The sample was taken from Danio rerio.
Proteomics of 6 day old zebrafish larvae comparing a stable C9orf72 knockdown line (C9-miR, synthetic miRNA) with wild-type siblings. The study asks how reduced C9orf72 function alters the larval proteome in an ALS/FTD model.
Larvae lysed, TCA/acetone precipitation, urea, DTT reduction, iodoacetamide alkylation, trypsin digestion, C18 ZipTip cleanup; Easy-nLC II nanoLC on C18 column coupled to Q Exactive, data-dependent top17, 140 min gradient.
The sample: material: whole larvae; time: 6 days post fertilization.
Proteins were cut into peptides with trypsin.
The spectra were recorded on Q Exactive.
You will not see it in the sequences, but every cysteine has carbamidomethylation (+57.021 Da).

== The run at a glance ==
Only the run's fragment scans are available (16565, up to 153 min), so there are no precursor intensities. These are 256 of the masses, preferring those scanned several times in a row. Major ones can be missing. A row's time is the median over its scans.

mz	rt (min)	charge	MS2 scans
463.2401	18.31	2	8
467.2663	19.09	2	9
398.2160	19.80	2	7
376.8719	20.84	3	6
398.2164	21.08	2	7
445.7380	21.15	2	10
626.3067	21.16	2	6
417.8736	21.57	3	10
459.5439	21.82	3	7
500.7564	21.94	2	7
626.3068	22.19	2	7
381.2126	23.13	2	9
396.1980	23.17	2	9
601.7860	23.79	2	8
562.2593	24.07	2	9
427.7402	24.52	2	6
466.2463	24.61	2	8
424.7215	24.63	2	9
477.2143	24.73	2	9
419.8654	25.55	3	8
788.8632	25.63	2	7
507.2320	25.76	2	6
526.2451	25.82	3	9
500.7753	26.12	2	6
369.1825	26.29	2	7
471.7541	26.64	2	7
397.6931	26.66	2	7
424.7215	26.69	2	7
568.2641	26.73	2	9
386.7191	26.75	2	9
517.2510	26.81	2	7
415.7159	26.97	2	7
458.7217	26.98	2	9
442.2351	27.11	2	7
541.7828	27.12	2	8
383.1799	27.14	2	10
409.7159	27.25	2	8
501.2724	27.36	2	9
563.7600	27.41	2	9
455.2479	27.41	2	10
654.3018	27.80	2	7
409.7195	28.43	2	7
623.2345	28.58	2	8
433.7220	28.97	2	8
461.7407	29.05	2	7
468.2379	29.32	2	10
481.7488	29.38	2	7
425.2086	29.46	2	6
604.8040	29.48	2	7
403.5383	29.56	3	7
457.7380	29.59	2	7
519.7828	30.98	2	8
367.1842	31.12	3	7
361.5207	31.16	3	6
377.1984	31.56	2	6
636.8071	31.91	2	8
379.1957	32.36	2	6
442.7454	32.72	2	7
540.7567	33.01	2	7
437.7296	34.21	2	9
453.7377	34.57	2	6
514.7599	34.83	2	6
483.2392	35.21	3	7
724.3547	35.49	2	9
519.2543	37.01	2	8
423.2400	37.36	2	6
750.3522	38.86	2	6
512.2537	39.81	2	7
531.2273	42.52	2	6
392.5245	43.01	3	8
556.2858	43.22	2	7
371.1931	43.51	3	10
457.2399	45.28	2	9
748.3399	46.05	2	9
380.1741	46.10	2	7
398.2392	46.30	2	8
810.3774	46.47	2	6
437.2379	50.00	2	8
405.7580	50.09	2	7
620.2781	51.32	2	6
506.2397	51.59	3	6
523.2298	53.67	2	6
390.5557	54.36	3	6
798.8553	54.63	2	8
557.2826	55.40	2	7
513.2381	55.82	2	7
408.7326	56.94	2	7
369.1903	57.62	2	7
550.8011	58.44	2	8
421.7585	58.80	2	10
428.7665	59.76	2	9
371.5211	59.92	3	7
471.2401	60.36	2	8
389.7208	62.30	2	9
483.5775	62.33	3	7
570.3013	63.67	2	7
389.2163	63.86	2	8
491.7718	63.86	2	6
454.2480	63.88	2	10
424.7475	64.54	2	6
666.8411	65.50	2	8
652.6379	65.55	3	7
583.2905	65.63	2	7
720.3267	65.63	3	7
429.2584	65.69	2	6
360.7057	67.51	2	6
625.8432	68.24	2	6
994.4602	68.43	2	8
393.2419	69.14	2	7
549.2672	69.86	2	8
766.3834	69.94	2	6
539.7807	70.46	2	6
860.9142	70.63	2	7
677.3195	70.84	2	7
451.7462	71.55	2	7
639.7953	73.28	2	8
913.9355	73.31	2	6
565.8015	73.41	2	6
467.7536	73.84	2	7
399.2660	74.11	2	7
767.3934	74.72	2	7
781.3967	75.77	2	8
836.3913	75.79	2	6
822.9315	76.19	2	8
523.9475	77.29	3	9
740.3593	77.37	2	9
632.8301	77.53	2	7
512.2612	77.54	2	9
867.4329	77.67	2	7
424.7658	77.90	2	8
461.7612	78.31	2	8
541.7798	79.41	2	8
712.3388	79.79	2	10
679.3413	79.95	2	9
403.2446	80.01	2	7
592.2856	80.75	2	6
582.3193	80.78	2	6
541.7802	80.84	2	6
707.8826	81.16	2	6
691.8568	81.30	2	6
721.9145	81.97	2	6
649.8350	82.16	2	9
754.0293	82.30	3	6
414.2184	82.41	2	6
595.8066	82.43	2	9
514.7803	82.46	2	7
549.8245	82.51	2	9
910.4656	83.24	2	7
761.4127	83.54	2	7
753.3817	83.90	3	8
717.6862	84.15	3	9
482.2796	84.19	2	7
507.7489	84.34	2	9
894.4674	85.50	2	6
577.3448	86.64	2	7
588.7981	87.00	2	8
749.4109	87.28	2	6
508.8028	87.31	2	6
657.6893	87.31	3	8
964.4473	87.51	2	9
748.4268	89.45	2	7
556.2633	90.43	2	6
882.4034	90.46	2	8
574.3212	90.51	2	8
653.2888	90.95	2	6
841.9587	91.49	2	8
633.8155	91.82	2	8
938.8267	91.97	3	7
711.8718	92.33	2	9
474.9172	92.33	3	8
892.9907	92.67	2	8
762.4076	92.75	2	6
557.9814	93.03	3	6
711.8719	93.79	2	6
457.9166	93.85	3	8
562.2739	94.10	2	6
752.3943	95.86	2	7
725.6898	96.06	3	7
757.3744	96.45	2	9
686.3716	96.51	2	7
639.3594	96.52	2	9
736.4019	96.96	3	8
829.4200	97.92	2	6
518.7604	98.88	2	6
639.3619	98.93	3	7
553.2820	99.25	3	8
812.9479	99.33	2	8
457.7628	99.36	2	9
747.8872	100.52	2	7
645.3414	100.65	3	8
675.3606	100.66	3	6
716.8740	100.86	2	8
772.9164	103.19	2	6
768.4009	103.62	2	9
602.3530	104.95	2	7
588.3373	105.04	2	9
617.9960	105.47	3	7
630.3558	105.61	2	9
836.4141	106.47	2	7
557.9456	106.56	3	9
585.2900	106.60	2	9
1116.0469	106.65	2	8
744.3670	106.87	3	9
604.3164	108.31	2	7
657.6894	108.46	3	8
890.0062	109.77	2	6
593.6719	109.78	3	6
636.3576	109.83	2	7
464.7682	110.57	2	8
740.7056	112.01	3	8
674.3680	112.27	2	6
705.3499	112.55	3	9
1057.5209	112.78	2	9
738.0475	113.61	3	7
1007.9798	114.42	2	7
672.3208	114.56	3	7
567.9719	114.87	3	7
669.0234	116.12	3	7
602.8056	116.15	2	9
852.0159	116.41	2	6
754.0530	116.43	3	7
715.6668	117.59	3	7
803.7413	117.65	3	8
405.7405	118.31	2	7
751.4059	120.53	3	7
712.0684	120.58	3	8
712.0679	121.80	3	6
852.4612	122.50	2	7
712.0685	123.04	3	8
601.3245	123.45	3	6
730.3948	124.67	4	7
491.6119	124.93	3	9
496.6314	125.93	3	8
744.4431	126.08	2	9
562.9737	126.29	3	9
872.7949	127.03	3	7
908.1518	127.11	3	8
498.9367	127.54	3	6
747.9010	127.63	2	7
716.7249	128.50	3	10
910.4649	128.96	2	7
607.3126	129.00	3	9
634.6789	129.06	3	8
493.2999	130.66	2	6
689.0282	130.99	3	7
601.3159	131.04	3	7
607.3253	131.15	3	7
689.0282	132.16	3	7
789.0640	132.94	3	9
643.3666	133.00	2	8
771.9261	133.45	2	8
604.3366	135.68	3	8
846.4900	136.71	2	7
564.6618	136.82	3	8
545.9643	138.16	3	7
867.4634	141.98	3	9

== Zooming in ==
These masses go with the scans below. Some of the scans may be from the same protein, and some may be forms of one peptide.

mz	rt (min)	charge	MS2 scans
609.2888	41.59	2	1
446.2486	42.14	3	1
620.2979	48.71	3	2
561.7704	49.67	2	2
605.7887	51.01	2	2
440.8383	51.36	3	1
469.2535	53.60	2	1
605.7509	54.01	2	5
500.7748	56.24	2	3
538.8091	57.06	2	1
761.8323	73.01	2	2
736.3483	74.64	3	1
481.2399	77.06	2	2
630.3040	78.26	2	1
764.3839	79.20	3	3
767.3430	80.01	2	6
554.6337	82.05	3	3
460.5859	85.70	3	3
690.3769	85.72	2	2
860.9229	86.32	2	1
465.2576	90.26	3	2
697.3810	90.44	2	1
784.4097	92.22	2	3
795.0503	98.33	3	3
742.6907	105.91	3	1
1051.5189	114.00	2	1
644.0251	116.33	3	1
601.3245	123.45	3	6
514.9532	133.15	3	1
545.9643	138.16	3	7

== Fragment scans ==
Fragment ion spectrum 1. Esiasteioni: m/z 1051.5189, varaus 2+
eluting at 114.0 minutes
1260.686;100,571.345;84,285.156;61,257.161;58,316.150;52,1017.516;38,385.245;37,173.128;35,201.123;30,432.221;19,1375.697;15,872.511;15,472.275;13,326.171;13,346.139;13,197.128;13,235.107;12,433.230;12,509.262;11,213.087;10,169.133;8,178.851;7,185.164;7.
Interpretation: SLDFTYDPSGFSTLPDLVK
Confidence: 0.90
From: Lysosomal alpha-glucosidase isoform X1 (gaa2, A0A8M3AXU8)
Marked peaks: 571.345 [y(5)+], 872.511 [y(8)+], 1260.686 [y(12)+], 1375.697 [y(13)+], 201.123 [b(2)+], 316.150 [b(3)+], 173.128 [a(2)+], 213.087 [internal-DP], 235.107 [internal-FS], 326.171 [internal-LPD]

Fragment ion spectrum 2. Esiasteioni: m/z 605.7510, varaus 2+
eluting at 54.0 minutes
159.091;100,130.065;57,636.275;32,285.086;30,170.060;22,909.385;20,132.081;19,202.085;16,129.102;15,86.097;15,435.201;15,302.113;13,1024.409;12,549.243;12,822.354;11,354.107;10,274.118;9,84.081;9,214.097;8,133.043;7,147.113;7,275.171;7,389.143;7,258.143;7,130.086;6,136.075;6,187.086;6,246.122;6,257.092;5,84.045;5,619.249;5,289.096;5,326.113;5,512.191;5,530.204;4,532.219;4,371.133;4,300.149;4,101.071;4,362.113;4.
Interpretation: WDSWSNCQK
Confidence: 0.99
From: a variant or close relative of Crystallin, beta B1,-like 2 (crybb1l2, A7E2K5)
Marked peaks: 147.113 [y(1)+], 275.171 [y(2)+], 435.201 [y(3)+], 549.243 [y(4)+], 636.275 [y(5)+], 822.354 [y(6)+], 909.385 [y(7)+], 1024.409 [y(8)+], 302.113 [b(2)+], 389.143 [b(3)+], 129.102 [y(1)-H2O+], 130.086 [y(1)-NH3+], 258.143 [y(2)-NH3+], 532.219 [y(4)-NH3+], 619.249 [y(5)-NH3+], 371.133 [b(3)-H2O+], 274.118 [a(2)+], 289.096 [internal-CQ], 362.113 [internal-SNC], 84.045 [Imm-Q-NH3], 84.081 [Imm-K-NH3], 101.071 [Imm-Q], 133.043 [Imm-C(cam)], 159.091 [Imm-W]

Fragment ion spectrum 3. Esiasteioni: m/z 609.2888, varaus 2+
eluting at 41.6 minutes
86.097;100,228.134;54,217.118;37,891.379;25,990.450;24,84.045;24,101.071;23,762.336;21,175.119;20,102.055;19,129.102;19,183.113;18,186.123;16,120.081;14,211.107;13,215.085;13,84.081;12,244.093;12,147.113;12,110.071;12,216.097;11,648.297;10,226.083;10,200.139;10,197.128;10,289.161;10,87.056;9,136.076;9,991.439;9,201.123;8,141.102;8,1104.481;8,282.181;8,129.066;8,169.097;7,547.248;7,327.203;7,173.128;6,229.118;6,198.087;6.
Interpretation: INVENTEENR
Confidence: 0.99
From: Fructose-bisphosphate aldolase B (aldob, Q8JH71)
Marked peaks: 175.119 [y(1)+], 289.161 [y(2)+], 547.248 [y(4)+], 648.297 [y(5)+], 762.336 [y(6)+], 891.379 [y(7)+], 990.450 [y(8)+], 1104.481 [y(9)+], 228.134 [b(2)+], 327.203 [b(3)+], 211.107 [b(2)-NH3+], 200.139 [a(2)+], 198.087 [internal-NT-H2O], 201.123 [internal-VE-CO], 216.097 [internal-NT], 226.083 [internal-EN-H2O], 229.118 [internal-VE], 244.093 [internal-EN], 84.045 [Imm-E-H2O], 86.097 [Imm-L/I], 87.056 [Imm-N], 102.055 [Imm-E]

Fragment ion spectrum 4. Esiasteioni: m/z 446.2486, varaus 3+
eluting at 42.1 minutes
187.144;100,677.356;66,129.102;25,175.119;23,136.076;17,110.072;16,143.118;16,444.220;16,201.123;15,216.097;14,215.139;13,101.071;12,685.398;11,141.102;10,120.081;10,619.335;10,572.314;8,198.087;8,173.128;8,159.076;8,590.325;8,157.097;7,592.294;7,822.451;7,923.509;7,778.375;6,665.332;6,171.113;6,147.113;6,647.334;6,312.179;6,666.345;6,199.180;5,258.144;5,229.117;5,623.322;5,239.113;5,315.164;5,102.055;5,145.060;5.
Interpretation: VGSAVTHLKPGDR
Confidence: 0.99
From: Sorbitol dehydrogenase (sord, F1Q713)
Marked peaks: 175.119 [y(1)+], 444.220 [y(4)+], 572.314 [y(5)+], 685.398 [y(6)+], 822.451 [y(7)+], 923.509 [y(8)+], 619.335 [y(12)++], 157.097 [b(2)+], 315.164 [b(4)+], 129.102 [a(2)+], 198.087 [internal-GSA-H2O], 216.097 [internal-GSA], 258.144 [internal-SAV], 110.072 [Imm-H]

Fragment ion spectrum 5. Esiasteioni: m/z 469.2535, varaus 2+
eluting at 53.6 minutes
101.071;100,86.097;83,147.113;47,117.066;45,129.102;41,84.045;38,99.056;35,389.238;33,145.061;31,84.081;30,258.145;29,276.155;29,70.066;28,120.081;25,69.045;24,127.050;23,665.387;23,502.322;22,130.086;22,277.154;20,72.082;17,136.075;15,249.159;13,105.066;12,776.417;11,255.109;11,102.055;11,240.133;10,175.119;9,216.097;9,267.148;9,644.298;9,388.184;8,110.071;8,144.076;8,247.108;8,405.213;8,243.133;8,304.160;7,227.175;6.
Interpretation: GSQYLLEK
Confidence: 0.99
From: Crystallin, beta B1,-like 2 (crybb1l2, A7E2K5)
Marked peaks: 147.113 [y(1)+], 276.155 [y(2)+], 389.238 [y(3)+], 502.322 [y(4)+], 665.387 [y(5)+], 145.061 [b(2)+], 129.102 [y(1)-H2O+], 130.086 [y(1)-NH3+], 258.145 [y(2)-H2O+], 776.417 [y(6)-NH3+], 127.050 [b(2)-H2O+], 255.109 [b(3)-H2O+], 117.066 [a(2)+], 216.097 [internal-SQ], 227.175 [internal-LL], 243.133 [internal-LE], 249.159 [internal-YL-CO], 277.154 [internal-YL], 405.213 [internal-QYL], 84.045 [Imm-E-H2O], 84.081 [Imm-K-NH3], 86.097 [Imm-L/I], 101.071 [Imm-Q], 102.055 [Imm-E], 136.075 [Imm-Y]

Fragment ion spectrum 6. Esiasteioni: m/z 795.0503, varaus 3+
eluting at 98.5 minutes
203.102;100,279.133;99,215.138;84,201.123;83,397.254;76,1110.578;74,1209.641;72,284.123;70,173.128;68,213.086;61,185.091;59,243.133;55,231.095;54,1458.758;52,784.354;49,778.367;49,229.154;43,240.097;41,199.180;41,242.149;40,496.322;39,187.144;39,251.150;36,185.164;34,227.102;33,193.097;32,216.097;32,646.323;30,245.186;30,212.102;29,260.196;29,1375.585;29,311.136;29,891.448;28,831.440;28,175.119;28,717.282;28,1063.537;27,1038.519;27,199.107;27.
Interpretation: TEQQDDGTWIVDEEQIVHLK
Confidence: 0.90
From: Dihydropyrimidine dehydrogenase [NADP(+)] (dpyd, Q6NYG8)
Marked peaks: 260.196 [y(2)+], 397.254 [y(3)+], 496.322 [y(4)+], 1110.578 [y(9)+], 1209.641 [y(10)+], 891.448 [y(15)++], 231.095 [b(2)+], 213.086 [b(2)-H2O+], 203.102 [a(2)+]

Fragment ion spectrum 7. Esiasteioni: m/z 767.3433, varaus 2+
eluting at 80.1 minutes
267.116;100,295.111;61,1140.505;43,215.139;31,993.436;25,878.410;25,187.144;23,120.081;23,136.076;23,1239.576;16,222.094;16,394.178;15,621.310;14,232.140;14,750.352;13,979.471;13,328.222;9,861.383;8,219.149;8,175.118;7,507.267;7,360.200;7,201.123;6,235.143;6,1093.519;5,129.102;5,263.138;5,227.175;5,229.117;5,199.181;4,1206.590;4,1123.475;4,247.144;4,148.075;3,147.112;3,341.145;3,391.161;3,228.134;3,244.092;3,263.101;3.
Interpretation: MYVFDQENFQGR
Confidence: 0.99
From: Crystallin, beta B1,-like 2 (crybb1l2, A7E2K5)
Marked peaks: 175.118 [y(1)+], 232.140 [y(2)+], 360.200 [y(3)+], 507.267 [y(4)+], 621.310 [y(5)+], 750.352 [y(6)+], 878.410 [y(7)+], 993.436 [y(8)+], 1140.505 [y(9)+], 1239.576 [y(10)+], 295.111 [b(2)+], 394.178 [b(3)+], 861.383 [y(7)-NH3+], 1123.475 [y(9)-NH3+], 267.116 [a(2)+], 219.149 [internal-VF-CO], 235.143 [internal-YV-CO], 244.092 [internal-DQ], 247.144 [internal-VF], 263.101 [internal-FD], 263.138 [internal-YV], 391.161 [internal-FDQ], 120.081 [Imm-F], 136.076 [Imm-Y]

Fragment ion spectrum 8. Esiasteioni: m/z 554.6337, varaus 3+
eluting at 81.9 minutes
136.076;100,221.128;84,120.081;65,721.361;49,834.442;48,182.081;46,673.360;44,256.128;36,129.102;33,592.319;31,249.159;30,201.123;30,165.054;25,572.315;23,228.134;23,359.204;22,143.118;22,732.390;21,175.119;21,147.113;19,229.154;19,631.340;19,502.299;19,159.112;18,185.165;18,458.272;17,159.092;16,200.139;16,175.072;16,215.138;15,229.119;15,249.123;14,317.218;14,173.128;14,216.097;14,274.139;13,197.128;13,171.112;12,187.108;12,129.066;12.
Interpretation: TFGLDKDLVTNVSPR
Confidence: 0.90
From: Dihydropyrimidine dehydrogenase [NADP(+)] (dpyd, Q6NYG8)
Marked peaks: 175.119 [y(1)+], 359.204 [y(3)+], 458.272 [y(4)+], 572.315 [y(5)+], 673.360 [y(6)+], 249.123 [b(2)+], 221.128 [a(2)+], 120.081 [Imm-F]

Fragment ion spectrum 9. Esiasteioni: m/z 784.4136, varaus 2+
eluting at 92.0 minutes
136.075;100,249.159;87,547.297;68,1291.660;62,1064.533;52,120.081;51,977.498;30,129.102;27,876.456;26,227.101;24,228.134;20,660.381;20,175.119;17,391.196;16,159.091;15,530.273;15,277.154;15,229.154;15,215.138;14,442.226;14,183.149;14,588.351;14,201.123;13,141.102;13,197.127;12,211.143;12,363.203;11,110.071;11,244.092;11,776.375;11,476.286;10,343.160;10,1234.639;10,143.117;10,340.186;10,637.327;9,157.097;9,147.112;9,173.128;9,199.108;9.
Interpretation: YIGGLSTSEIPQFR
Confidence: 0.90
From: Dihydropyrimidine dehydrogenase [NADP(+)] (dpyd, Q6NYG8)
Marked peaks: 175.119 [y(1)+], 547.297 [y(4)+], 660.381 [y(5)+], 876.456 [y(7)+], 977.498 [y(8)+], 1064.533 [y(9)+], 1234.639 [y(11)+], 1291.660 [y(12)+], 277.154 [b(2)+], 391.196 [b(4)+], 530.273 [y(4)-NH3+], 637.327 [y(12)-H2O++], 249.159 [a(2)+], 363.203 [a(4)+], 173.128 [internal-LS-CO], 183.149 [internal-IP-CO], 201.123 [internal-LS], 211.143 [internal-IP], 228.134 [internal-IGG], 340.186 [internal-EIP], 120.081 [Imm-F], 136.075 [Imm-Y]

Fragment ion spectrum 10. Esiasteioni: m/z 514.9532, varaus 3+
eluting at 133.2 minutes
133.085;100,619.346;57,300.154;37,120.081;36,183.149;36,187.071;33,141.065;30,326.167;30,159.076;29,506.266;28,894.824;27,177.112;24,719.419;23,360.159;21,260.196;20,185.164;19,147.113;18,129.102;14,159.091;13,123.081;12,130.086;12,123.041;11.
Interpretation: GELVPLDTVLDMIK
Confidence: 0.90
From: Adenylate kinase isoenzyme 1 isoform X1 (ak1, A0AC58JIH8)
Marked peaks: 147.113 [y(1)+], 260.196 [y(2)+], 506.266 [y(4)+], 619.346 [y(5)+], 187.071 [b(2)+], 300.154 [b(3)+], 129.102 [y(1)-H2O+], 130.086 [y(1)-NH3+], 159.076 [a(2)+], 326.167 [internal-PLD], 360.159 [internal-LDM]

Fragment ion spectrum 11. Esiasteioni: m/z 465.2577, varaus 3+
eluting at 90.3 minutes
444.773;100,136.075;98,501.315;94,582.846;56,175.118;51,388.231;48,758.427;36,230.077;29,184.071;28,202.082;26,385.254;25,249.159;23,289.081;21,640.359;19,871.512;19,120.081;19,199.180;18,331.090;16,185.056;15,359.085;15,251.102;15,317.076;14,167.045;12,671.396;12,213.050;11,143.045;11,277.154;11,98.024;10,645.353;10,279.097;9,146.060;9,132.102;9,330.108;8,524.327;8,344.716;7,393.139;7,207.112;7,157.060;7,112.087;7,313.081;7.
Interpretation: NDYLLSFRPIR
Confidence: 0.99
From: Crystallin, beta B1,-like 2 (crybb1l2, A7E2K5)
Marked peaks: 175.118 [y(1)+], 385.254 [y(3)+], 344.716 [y(5)++], 388.231 [y(6)++], 444.773 [y(7)++], 501.315 [y(8)++], 582.846 [y(9)++], 640.359 [y(10)++], 230.077 [b(2)+], 393.139 [b(3)+], 524.327 [y(4)-NH3+], 671.396 [y(5)-NH3+], 758.427 [y(6)-NH3+], 871.512 [y(7)-NH3+], 213.050 [b(2)-NH3+], 202.082 [a(2)+], 249.159 [internal-YL-CO], 251.102 [internal-DY-CO], 277.154 [internal-YL], 279.097 [internal-DY], 112.087 [Imm-R-NH3], 120.081 [Imm-F], 136.075 [Imm-Y]

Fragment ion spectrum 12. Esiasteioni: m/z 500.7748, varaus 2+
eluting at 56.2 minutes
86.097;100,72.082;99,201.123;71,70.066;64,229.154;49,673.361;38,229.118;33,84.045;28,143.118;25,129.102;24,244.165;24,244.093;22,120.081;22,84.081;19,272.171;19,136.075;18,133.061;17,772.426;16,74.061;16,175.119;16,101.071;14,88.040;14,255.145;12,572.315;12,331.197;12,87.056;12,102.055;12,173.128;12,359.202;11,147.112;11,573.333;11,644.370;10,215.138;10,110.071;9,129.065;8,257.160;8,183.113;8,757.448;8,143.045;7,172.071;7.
Compared with scan 8, the neutral mass is about 661.34 Da lighter. The peaks in common include scan 8's y(1)+, y(3)+, y(5)+ and y(6)+.
Interpretation: DLVTNVSPR
Confidence: 0.99
From: Dihydropyrimidine dehydrogenase [NADP(+)] (dpyd, Q6NYG8)
Marked peaks: 175.119 [y(1)+], 272.171 [y(2)+], 359.202 [y(3)+], 572.315 [y(5)+], 673.361 [y(6)+], 772.426 [y(7)+], 229.118 [b(2)+], 255.145 [y(2)-NH3+], 88.040 [a(1)+], 201.123 [a(2)+], 70.066 [Imm-P], 72.082 [Imm-V], 74.061 [Imm-T], 86.097 [Imm-L/I], 87.056 [Imm-N]

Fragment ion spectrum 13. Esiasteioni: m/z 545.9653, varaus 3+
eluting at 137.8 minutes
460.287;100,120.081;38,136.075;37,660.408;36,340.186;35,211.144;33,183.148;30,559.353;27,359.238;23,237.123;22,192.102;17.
Interpretation: YTPLEVAMATVTALR
Confidence: 0.90
From: Fructose-bisphosphate aldolase B (aldob, Q8JH71)
Marked peaks: 359.238 [y(3)+], 460.287 [y(4)+], 559.353 [y(5)+], 660.408 [y(6)+], 237.123 [a(2)+], 183.148 [internal-PL-CO], 211.144 [internal-PL], 340.186 [internal-PLE], 136.075 [Imm-Y]

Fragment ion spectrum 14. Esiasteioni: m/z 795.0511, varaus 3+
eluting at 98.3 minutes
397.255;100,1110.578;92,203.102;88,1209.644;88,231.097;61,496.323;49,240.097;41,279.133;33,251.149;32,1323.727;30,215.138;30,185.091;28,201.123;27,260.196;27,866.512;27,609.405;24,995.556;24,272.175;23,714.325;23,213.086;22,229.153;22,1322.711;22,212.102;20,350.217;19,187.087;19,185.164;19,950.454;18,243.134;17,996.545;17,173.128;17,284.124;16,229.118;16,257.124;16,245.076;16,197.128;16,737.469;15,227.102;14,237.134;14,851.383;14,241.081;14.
The same precursor as scan 6 and at about the same time. Shared peaks include that scan's b(2)+, y(2)+, y(3)+, y(4)+, y(9)+ and y(10)+.
Interpretation: TEQQDDGTWIVDEEQIVHLK
Confidence: 0.99
From: Dihydropyrimidine dehydrogenase [NADP(+)] (dpyd, Q6NYG8)
Marked peaks: 260.196 [y(2)+], 397.255 [y(3)+], 496.323 [y(4)+], 609.405 [y(5)+], 737.469 [y(6)+], 866.512 [y(7)+], 995.556 [y(8)+], 1110.578 [y(9)+], 1209.644 [y(10)+], 1322.711 [y(11)+], 231.097 [b(2)+], 213.086 [b(2)-H2O+], 203.102 [a(2)+], 237.134 [internal-VH], 245.076 [internal-DE], 251.149 [internal-HL], 257.124 [internal-QQ], 350.217 [internal-IVH]

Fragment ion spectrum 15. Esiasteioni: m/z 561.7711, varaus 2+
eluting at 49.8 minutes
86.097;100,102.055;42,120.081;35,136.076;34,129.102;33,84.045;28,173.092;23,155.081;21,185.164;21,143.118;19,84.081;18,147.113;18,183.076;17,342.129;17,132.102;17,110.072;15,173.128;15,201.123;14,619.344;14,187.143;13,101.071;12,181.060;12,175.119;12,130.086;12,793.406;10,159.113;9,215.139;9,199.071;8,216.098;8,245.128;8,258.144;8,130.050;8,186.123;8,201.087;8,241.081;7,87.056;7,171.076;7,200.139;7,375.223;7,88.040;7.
Interpretation: EAESSPFVEK
Confidence: 0.99
From: Endoplasmin (hsp90b1, Q7T3L3)
Marked peaks: 147.113 [y(1)+], 375.223 [y(3)+], 619.344 [y(5)+], 793.406 [y(7)+], 201.087 [b(2)+], 129.102 [y(1)-H2O+], 130.086 [y(1)-NH3+], 258.144 [y(2)-H2O+], 183.076 [b(2)-H2O+], 102.055 [a(1)+], 173.092 [a(2)+], 84.045 [Imm-E-H2O], 84.081 [Imm-K-NH3], 120.081 [Imm-F]

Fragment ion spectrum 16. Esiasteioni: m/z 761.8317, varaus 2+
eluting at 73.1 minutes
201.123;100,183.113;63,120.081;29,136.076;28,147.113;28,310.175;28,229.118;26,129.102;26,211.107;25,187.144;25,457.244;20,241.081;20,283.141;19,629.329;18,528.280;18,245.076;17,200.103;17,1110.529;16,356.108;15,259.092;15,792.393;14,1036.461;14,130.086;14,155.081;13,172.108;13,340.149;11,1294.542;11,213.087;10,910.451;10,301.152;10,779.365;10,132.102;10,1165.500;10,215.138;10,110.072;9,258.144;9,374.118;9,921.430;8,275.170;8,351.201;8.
Interpretation: EVEEDEYTAFYK
Confidence: 0.99
From: Endoplasmin (hsp90b1, Q7T3L3)
Marked peaks: 147.113 [y(1)+], 310.175 [y(2)+], 457.244 [y(3)+], 528.280 [y(4)+], 629.329 [y(5)+], 792.393 [y(6)+], 921.430 [y(7)+], 1036.461 [y(8)+], 1165.500 [y(9)+], 1294.542 [y(10)+], 229.118 [b(2)+], 129.102 [y(1)-H2O+], 130.086 [y(1)-NH3+], 211.107 [b(2)-H2O+], 340.149 [b(3)-H2O+], 201.123 [a(2)+], 241.081 [internal-EE-H2O], 245.076 [internal-ED], 259.092 [internal-EE], 356.108 [internal-EED-H2O], 374.118 [internal-EED], 120.081 [Imm-F], 136.076 [Imm-Y]

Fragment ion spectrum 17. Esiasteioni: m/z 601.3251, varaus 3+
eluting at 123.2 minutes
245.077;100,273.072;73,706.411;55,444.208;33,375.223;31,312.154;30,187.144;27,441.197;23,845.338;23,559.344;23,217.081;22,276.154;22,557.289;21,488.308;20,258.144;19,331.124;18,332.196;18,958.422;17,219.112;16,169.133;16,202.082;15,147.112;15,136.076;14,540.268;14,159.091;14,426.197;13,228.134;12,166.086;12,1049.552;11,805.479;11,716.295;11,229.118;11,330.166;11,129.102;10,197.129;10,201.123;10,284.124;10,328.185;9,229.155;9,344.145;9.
Interpretation: INSELPVDEVFAIVEK
Confidence: 0.99
From: Adenylate kinase isoenzyme 1 isoform X1 (ak1, A0AC58JIH8)
Marked peaks: 147.112 [y(1)+], 276.154 [y(2)+], 375.223 [y(3)+], 488.308 [y(4)+], 559.344 [y(5)+], 706.411 [y(6)+], 805.479 [y(7)+], 1049.552 [y(9)+], 228.134 [b(2)+], 444.208 [b(4)+], 557.289 [b(5)+], 129.102 [y(1)-H2O+], 258.144 [y(2)-H2O+], 426.197 [b(4)-H2O+], 540.268 [b(5)-NH3+], 312.154 [internal-PVD], 330.166 [internal-SEL], 331.124 [internal-NSE], 332.196 [internal-FAI], 344.145 [internal-VDE], 441.197 [internal-PVDE]

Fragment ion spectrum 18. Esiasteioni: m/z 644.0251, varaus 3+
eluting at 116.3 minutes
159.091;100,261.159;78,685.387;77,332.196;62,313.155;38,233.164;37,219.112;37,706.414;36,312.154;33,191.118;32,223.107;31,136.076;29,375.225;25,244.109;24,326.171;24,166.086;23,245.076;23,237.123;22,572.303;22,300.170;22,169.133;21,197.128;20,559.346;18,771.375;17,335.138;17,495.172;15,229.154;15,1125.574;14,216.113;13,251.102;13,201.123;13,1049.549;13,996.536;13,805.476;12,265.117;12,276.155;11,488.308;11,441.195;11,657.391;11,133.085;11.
Against scan 17, the neutral mass is about 128.10 Da heavier. Recurring here: that scan's y(2)+, y(3)+, y(4)+, y(5)+, y(6)+, y(7)+ and y(9)+. Shifted by that mass: scan 17's b(4)+ to 572.303 (b(5)+ here), b(5)+ to 685.387 (b(6)+ here).
Interpretation: KINSELPVDEVFAIVEK
Confidence: 0.99
From: Adenylate kinase isoenzyme 1 isoform X1 (ak1, A0AC58JIH8)
Marked peaks: 276.155 [y(2)+], 375.225 [y(3)+], 488.308 [y(4)+], 559.346 [y(5)+], 706.414 [y(6)+], 805.476 [y(7)+], 1049.549 [y(9)+], 572.303 [b(5)+], 685.387 [b(6)+], 996.536 [b(9)+], 1125.574 [b(10)+], 657.391 [a(6)+], 312.154 [internal-PVD], 332.196 [internal-FAI], 441.195 [internal-PVDE]

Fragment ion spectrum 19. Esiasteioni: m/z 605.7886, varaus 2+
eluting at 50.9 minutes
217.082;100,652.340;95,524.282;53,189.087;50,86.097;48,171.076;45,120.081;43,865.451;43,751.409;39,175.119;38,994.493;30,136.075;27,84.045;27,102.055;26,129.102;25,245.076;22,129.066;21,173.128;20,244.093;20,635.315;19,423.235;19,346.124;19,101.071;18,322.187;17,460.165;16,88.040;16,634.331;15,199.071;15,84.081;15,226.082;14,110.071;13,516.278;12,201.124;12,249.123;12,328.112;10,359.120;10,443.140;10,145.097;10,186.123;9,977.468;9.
Interpretation: TDENVQTTFR
Confidence: 0.99
From: Complement factor I (cfi, A0AC58IMY0)
Marked peaks: 175.119 [y(1)+], 322.187 [y(2)+], 423.235 [y(3)+], 524.282 [y(4)+], 652.340 [y(5)+], 751.409 [y(6)+], 865.451 [y(7)+], 994.493 [y(8)+], 217.082 [b(2)+], 346.124 [b(3)+], 460.165 [b(4)+], 634.331 [y(5)-H2O+], 635.315 [y(5)-NH3+], 977.468 [y(8)-NH3+], 199.071 [b(2)-H2O+], 328.112 [b(3)-H2O+], 443.140 [b(4)-NH3+], 189.087 [a(2)+], 226.082 [internal-EN-H2O], 244.093 [internal-EN], 245.076 [internal-DE], 249.123 [internal-TF], 359.120 [internal-DEN], 84.045 [Imm-E-H2O], 88.040 [Imm-D], 101.071 [Imm-Q], 102.055 [Imm-E], 120.081 [Imm-F]

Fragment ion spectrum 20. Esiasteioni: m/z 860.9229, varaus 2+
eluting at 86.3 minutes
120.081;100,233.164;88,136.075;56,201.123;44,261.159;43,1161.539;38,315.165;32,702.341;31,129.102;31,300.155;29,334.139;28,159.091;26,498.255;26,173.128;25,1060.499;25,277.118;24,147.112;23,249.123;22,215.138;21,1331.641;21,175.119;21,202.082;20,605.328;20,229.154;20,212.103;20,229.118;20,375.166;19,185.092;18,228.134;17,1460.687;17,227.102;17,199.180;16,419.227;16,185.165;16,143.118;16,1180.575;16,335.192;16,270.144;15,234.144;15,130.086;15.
Interpretation: IFEGLTTEQGFYTSK
Confidence: 0.99
From: Dihydropyrimidine dehydrogenase [NADP(+)] (dpyd, Q6NYG8)
Marked peaks: 147.112 [y(1)+], 234.144 [y(2)+], 335.192 [y(3)+], 498.255 [y(4)+], 702.341 [y(6)+], 1060.499 [y(9)+], 1161.539 [y(10)+], 1331.641 [y(12)+], 1460.687 [y(13)+], 261.159 [b(2)+], 129.102 [y(1)-H2O+], 130.086 [y(1)-NH3+], 233.164 [a(2)+], 215.138 [internal-LT], 249.123 [internal-FE-CO], 277.118 [internal-FE], 300.155 [internal-EGL], 334.139 [internal-FEG], 120.081 [Imm-F], 136.075 [Imm-Y]

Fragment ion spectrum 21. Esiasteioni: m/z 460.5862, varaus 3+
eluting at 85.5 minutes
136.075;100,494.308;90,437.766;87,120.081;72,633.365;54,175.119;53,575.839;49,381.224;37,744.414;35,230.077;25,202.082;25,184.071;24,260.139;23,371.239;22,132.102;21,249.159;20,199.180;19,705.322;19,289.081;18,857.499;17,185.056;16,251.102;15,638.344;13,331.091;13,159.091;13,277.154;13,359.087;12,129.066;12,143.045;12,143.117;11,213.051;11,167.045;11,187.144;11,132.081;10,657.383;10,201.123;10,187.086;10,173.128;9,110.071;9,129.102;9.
Interpretation: NDYLLSFRPVR
Confidence: 0.99
From: a variant or close relative of Crystallin, beta B1,-like 2 (crybb1l2, A7E2K5)
Marked peaks: 175.119 [y(1)+], 371.239 [y(3)+], 381.224 [y(6)++], 437.766 [y(7)++], 494.308 [y(8)++], 575.839 [y(9)++], 230.077 [b(2)+], 657.383 [y(5)-NH3+], 744.414 [y(6)-NH3+], 857.499 [y(7)-NH3+], 213.051 [b(2)-NH3+], 202.082 [a(2)+], 173.128 [internal-LS-CO], 201.123 [internal-LS], 249.159 [internal-YL-CO], 277.154 [internal-YL], 120.081 [Imm-F], 136.075 [Imm-Y]

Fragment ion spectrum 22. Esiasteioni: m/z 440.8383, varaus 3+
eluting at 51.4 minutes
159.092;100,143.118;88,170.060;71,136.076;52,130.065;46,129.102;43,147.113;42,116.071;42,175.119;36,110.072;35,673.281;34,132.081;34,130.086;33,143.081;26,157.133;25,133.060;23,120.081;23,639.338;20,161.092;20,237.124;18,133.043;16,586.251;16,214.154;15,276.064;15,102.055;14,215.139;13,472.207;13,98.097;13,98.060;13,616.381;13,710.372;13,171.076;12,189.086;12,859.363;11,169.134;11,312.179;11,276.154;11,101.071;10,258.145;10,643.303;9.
Interpretation: WDCWSNCHR
Confidence: 0.99
From: Crystallin, beta B1,-like 2 (crybb1l2, A7E2K5)
Marked peaks: 175.119 [y(1)+], 312.179 [y(2)+], 472.207 [y(3)+], 586.251 [y(4)+], 673.281 [y(5)+], 859.363 [y(6)+], 110.072 [Imm-H], 133.043 [Imm-C(cam)], 159.092 [Imm-W]

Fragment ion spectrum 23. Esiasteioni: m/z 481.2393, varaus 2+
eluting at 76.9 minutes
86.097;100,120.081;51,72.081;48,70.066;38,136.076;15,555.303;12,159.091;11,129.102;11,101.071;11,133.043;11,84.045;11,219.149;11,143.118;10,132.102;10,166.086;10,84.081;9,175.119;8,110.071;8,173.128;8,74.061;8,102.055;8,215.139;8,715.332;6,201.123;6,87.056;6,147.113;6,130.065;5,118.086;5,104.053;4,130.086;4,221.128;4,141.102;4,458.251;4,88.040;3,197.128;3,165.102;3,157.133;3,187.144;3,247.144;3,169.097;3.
Interpretation: VFCPPWR
Confidence: 0.90
From: Complement factor I (cfi, A0AC58IMY0)
Marked peaks: 175.119 [y(1)+], 458.251 [y(3)+], 555.303 [y(4)+], 715.332 [y(5)+], 247.144 [b(2)+], 219.149 [a(2)+], 70.066 [Imm-P], 72.081 [Imm-V], 120.081 [Imm-F], 133.043 [Imm-C(cam)], 159.091 [Imm-W]

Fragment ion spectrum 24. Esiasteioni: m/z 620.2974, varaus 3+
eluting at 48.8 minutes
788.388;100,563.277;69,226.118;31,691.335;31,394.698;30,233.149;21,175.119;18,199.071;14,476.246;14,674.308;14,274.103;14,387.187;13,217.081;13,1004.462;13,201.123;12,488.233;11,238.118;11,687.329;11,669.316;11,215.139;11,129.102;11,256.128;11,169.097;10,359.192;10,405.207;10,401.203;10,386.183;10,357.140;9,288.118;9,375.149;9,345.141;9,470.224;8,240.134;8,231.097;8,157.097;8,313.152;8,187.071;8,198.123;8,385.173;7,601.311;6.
Interpretation: [Acetyl]-MENQLLTAGAGETQPEK
Confidence: 0.35
Alternative assignments: KSEVNDKNHEMEEIR at M+1 (0.15)
From: Structural maintenance of chromosomes flexible hinge domain-containing protein 1 isoform X1 (smchd1, A0A8M3AUP8), if the peptide is right
Marked peaks for the leading candidate: 788.388 [y(7)+], 394.698 [y(7)++], 601.311 [y(12)++], 129.102 [y(1)-H2O+], 386.183 [y(7)-NH3++], 288.118 [internal-GET]

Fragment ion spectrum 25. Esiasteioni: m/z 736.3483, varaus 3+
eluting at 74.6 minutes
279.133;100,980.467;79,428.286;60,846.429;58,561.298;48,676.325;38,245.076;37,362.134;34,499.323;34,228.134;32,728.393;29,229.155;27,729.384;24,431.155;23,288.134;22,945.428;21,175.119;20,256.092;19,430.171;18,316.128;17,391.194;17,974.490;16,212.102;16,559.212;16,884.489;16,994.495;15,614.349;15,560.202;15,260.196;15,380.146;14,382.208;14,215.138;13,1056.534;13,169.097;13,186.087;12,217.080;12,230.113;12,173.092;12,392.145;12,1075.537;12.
Interpretation: GTAGLAGTDGETTTQGLDGLSER
Confidence: 0.90
From: Fructose-bisphosphate aldolase B (aldob, Q8JH71)
Marked peaks: 175.119 [y(1)+], 391.194 [y(3)+], 561.298 [y(5)+], 676.325 [y(6)+], 846.429 [y(8)+], 974.490 [y(9)+], 1075.537 [y(10)+], 230.113 [b(3)+], 980.467 [y(20)-H2O++], 212.102 [b(3)-H2O+], 382.208 [b(5)-H2O+]

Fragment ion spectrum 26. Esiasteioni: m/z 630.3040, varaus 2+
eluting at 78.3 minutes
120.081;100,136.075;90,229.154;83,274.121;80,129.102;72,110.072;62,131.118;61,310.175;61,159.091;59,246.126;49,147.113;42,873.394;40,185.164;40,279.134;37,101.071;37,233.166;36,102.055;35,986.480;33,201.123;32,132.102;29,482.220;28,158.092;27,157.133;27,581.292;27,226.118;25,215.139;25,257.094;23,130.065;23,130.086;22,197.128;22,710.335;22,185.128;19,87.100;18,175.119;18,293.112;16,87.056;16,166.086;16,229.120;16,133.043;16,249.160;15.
Interpretation: ICLYEVGDYK
Confidence: 0.99
From: a variant or close relative of Crystallin, beta B1,-like 2 (crybb1l2, A7E2K5)
Marked peaks: 147.113 [y(1)+], 310.175 [y(2)+], 482.220 [y(4)+], 581.292 [y(5)+], 710.335 [y(6)+], 873.394 [y(7)+], 986.480 [y(8)+], 274.121 [b(2)+], 129.102 [y(1)-H2O+], 130.086 [y(1)-NH3+], 246.126 [a(2)+], 102.055 [Imm-E], 133.043 [Imm-C(cam)], 136.075 [Imm-Y]

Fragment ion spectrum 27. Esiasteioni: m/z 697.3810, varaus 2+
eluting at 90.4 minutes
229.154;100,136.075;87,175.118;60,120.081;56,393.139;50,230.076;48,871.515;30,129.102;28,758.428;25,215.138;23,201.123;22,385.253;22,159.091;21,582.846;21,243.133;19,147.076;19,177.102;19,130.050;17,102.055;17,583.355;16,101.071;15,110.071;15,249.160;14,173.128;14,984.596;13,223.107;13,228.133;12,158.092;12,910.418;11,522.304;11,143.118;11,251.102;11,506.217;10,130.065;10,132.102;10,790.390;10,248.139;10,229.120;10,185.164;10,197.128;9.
The same neutral mass as scan 11, at another charge and at about the same time. Shared peaks include scan 11's b(2)+, b(3)+, y(1)+, y(3)+ and y(9)++.
Interpretation: NDYLLSFRPIR
Confidence: 0.99
From: Crystallin, beta B1,-like 2 (crybb1l2, A7E2K5)
Marked peaks: 175.118 [y(1)+], 385.253 [y(3)+], 582.846 [y(9)++], 230.076 [b(2)+], 393.139 [b(3)+], 506.217 [b(4)+], 158.092 [y(1)-NH3+], 758.428 [y(6)-NH3+], 871.515 [y(7)-NH3+], 984.596 [y(8)-NH3+], 173.128 [internal-LS-CO], 201.123 [internal-LS], 120.081 [Imm-F], 136.075 [Imm-Y]

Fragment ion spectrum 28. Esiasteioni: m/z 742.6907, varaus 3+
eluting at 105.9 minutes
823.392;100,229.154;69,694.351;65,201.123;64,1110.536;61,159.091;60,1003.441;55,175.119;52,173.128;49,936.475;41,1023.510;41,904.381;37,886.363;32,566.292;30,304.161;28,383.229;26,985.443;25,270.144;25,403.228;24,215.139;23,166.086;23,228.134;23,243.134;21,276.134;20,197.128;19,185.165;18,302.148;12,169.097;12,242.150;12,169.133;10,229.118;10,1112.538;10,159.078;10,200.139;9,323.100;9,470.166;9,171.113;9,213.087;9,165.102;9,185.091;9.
Interpretation: FQTSHSDTVLSSLEQYVER
Confidence: 0.99
From: Endoplasmin (hsp90b1, Q7T3L3)
Marked peaks: 175.119 [y(1)+], 304.161 [y(2)+], 403.228 [y(3)+], 566.292 [y(4)+], 694.351 [y(5)+], 823.392 [y(6)+], 936.475 [y(7)+], 1023.510 [y(8)+], 1110.536 [y(9)+], 276.134 [b(2)+], 904.381 [b(8)+], 1003.441 [b(9)+], 886.363 [b(8)-H2O+], 985.443 [b(9)-H2O+], 173.128 [internal-TV-CO], 201.123 [internal-TV], 215.139 [internal-LE-CO], 229.118 [internal-VE], 243.134 [internal-LE]

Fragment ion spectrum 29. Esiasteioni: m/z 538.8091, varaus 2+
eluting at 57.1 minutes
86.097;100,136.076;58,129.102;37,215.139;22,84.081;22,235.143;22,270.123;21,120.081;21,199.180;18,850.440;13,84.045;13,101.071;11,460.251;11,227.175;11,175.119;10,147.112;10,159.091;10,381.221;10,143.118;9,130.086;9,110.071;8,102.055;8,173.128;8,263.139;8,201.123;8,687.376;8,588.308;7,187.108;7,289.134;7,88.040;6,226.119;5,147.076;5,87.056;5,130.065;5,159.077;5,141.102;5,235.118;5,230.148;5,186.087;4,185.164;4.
Interpretation: ILYVQPSTR
Confidence: 0.99
From: Protein RRP5 homolog (pdcd11, A0A8M1NCQ8)
Marked peaks: 175.119 [y(1)+], 460.251 [y(4)+], 588.308 [y(5)+], 687.376 [y(6)+], 850.440 [y(7)+], 227.175 [b(2)+], 199.180 [a(2)+], 226.119 [internal-QP], 235.143 [internal-YV-CO], 263.139 [internal-YV], 84.045 [Imm-Q-NH3], 86.097 [Imm-L/I], 101.071 [Imm-Q], 136.076 [Imm-Y]

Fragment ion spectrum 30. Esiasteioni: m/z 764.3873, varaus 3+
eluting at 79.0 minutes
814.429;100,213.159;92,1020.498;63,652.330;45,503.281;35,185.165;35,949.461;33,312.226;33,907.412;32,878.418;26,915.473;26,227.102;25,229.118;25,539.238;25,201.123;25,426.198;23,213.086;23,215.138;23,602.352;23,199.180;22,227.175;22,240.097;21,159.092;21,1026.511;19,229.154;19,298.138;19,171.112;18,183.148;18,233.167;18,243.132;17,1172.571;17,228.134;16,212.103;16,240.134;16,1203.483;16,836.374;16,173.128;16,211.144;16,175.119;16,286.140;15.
Interpretation: IPPETNPEAAVEQTPDVNLEK
Confidence: 0.99
From: Complement factor I (cfi, A0AC58IMY0)
Marked peaks: 503.281 [y(4)+], 602.352 [y(5)+], 814.429 [y(7)+], 915.473 [y(8)+], 1172.571 [y(10)+], 211.144 [b(2)+], 652.330 [b(6)+], 878.418 [b(8)+], 949.461 [b(9)+], 1020.498 [b(10)+], 1026.511 [y(9)-NH3+], 183.148 [a(2)+], 298.138 [internal-PEA], 426.198 [internal-PDVN]

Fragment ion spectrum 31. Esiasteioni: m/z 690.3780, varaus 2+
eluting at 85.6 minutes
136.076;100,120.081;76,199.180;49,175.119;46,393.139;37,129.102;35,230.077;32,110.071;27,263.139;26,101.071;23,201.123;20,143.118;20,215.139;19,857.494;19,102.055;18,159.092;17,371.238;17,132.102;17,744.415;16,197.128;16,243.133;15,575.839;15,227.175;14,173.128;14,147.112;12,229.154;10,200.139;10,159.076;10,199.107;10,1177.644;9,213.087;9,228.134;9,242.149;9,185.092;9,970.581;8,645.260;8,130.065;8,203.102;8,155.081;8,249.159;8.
Same neutral mass as scan 21, in a different charge state and at about the same time. The peaks in common include that scan's b(2)+, y(1)+, y(3)+ and y(9)++.
Interpretation: NDYLLSFRPVR
Confidence: 0.90
From: a variant or close relative of Crystallin, beta B1,-like 2 (crybb1l2, A7E2K5)
Marked peaks: 175.119 [y(1)+], 371.238 [y(3)+], 575.839 [y(9)++], 230.077 [b(2)+], 393.139 [b(3)+], 744.415 [y(6)-NH3+], 857.494 [y(7)-NH3+], 970.581 [y(8)-NH3+], 173.128 [internal-LS-CO], 197.128 [internal-PV], 199.180 [internal-LL-CO], 201.123 [internal-LS], 227.175 [internal-LL], 120.081 [Imm-F], 136.076 [Imm-Y]

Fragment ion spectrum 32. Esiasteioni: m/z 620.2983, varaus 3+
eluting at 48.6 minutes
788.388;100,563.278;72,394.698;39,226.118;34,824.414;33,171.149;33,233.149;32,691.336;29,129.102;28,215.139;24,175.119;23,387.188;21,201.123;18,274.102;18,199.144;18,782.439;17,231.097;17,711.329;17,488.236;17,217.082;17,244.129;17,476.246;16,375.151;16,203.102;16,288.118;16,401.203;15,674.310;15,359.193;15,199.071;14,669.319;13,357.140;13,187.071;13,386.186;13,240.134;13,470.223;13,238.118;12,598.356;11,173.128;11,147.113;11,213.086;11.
Interpretation: [Acetyl]-MENQLLTAGAGETQPEK
Confidence: 0.40
From: Structural maintenance of chromosomes flexible hinge domain-containing protein 1 isoform X1 (smchd1, A0A8M3AUP8), if the peptide is right
Marked peaks: 147.113 [y(1)+], 788.388 [y(7)+], 394.698 [y(7)++], 129.102 [y(1)-H2O+], 386.186 [y(7)-NH3++]

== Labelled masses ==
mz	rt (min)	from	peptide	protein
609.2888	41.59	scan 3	INVENTEENR	aldob
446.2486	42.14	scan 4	VGSAVTHLKPGDR	sord
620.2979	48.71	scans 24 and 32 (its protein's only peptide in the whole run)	[Acetyl]-MENQLLTAGAGETQPEK (only a guess)	smchd1, if the peptide is right (rests on one peptide)
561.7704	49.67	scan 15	EAESSPFVEK	hsp90b1
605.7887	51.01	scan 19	TDENVQTTFR	cfi
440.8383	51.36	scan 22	WDCWSNCHR	crybb1l2
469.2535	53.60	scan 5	GSQYLLEK	crybb1l2
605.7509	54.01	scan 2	WDSWSNCQK	a variant or close relative of crybb1l2
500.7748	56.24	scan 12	DLVTNVSPR	dpyd
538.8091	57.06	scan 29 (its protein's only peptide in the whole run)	ILYVQPSTR	pdcd11 (rests on one peptide)
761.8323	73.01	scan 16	EVEEDEYTAFYK	hsp90b1
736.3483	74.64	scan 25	GTAGLAGTDGETTTQGLDGLSER	aldob
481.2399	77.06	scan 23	VFCPPWR	cfi
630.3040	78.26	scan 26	ICLYEVGDYK	a variant or close relative of crybb1l2
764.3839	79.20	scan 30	IPPETNPEAAVEQTPDVNLEK	cfi
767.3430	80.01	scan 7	MYVFDQENFQGR	crybb1l2
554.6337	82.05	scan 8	TFGLDKDLVTNVSPR	dpyd
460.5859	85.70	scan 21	NDYLLSFRPVR	a variant or close relative of crybb1l2
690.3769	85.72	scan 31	NDYLLSFRPVR	a variant or close relative of crybb1l2
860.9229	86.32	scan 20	IFEGLTTEQGFYTSK	dpyd
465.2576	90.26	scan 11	NDYLLSFRPIR	crybb1l2
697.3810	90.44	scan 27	NDYLLSFRPIR	crybb1l2
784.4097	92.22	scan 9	YIGGLSTSEIPQFR	dpyd
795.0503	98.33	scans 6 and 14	TEQQDDGTWIVDEEQIVHLK	dpyd
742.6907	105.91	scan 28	FQTSHSDTVLSSLEQYVER	hsp90b1
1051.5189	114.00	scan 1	SLDFTYDPSGFSTLPDLVK	gaa2
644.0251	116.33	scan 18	KINSELPVDEVFAIVEK	ak1
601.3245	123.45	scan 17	INSELPVDEVFAIVEK	ak1
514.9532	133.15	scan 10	GELVPLDTVLDMIK	ak1
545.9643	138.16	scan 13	YTPLEVAMATVTALR	aldob

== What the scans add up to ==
- Scans 2, 5, 7, 11, 21, 22, 26, 27 and 31: 7 peptides of Crystallin, beta B1,-like 2 (crybb1l2, A7E2K5) or of its close relatives.
- Scans 3, 13 and 25: 3 peptides of Fructose-bisphosphate aldolase B (aldob, Q8JH71). These scans cover residues 47-56, 112-134 and 244-258 of its 364 residues.
- Scans 6, 8, 9, 12, 14 and 20: 5 peptides of Dihydropyrimidine dehydrogenase [NADP(+)] (dpyd, Q6NYG8). These scans cover residues 222-235, 293-307, 411-430 and 575-589 of its 1022 residues.
- Scans 10, 17 and 18: 3 peptides of Adenylate kinase isoenzyme 1 isoform X1 (ak1, A0AC58JIH8). These scans cover residues 64-77 and 172-188 of its 194 residues.
- Scans 15, 16 and 28: 3 peptides of Endoplasmin (hsp90b1, Q7T3L3). These scans cover residues 349-360, 512-530 and 548-557 of its 793 residues.
- Scans 19, 23 and 30: 3 peptides of Complement factor I (cfi, A0AC58IMY0). These scans cover residues 37-57, 165-171 and 228-237 of its 714 residues.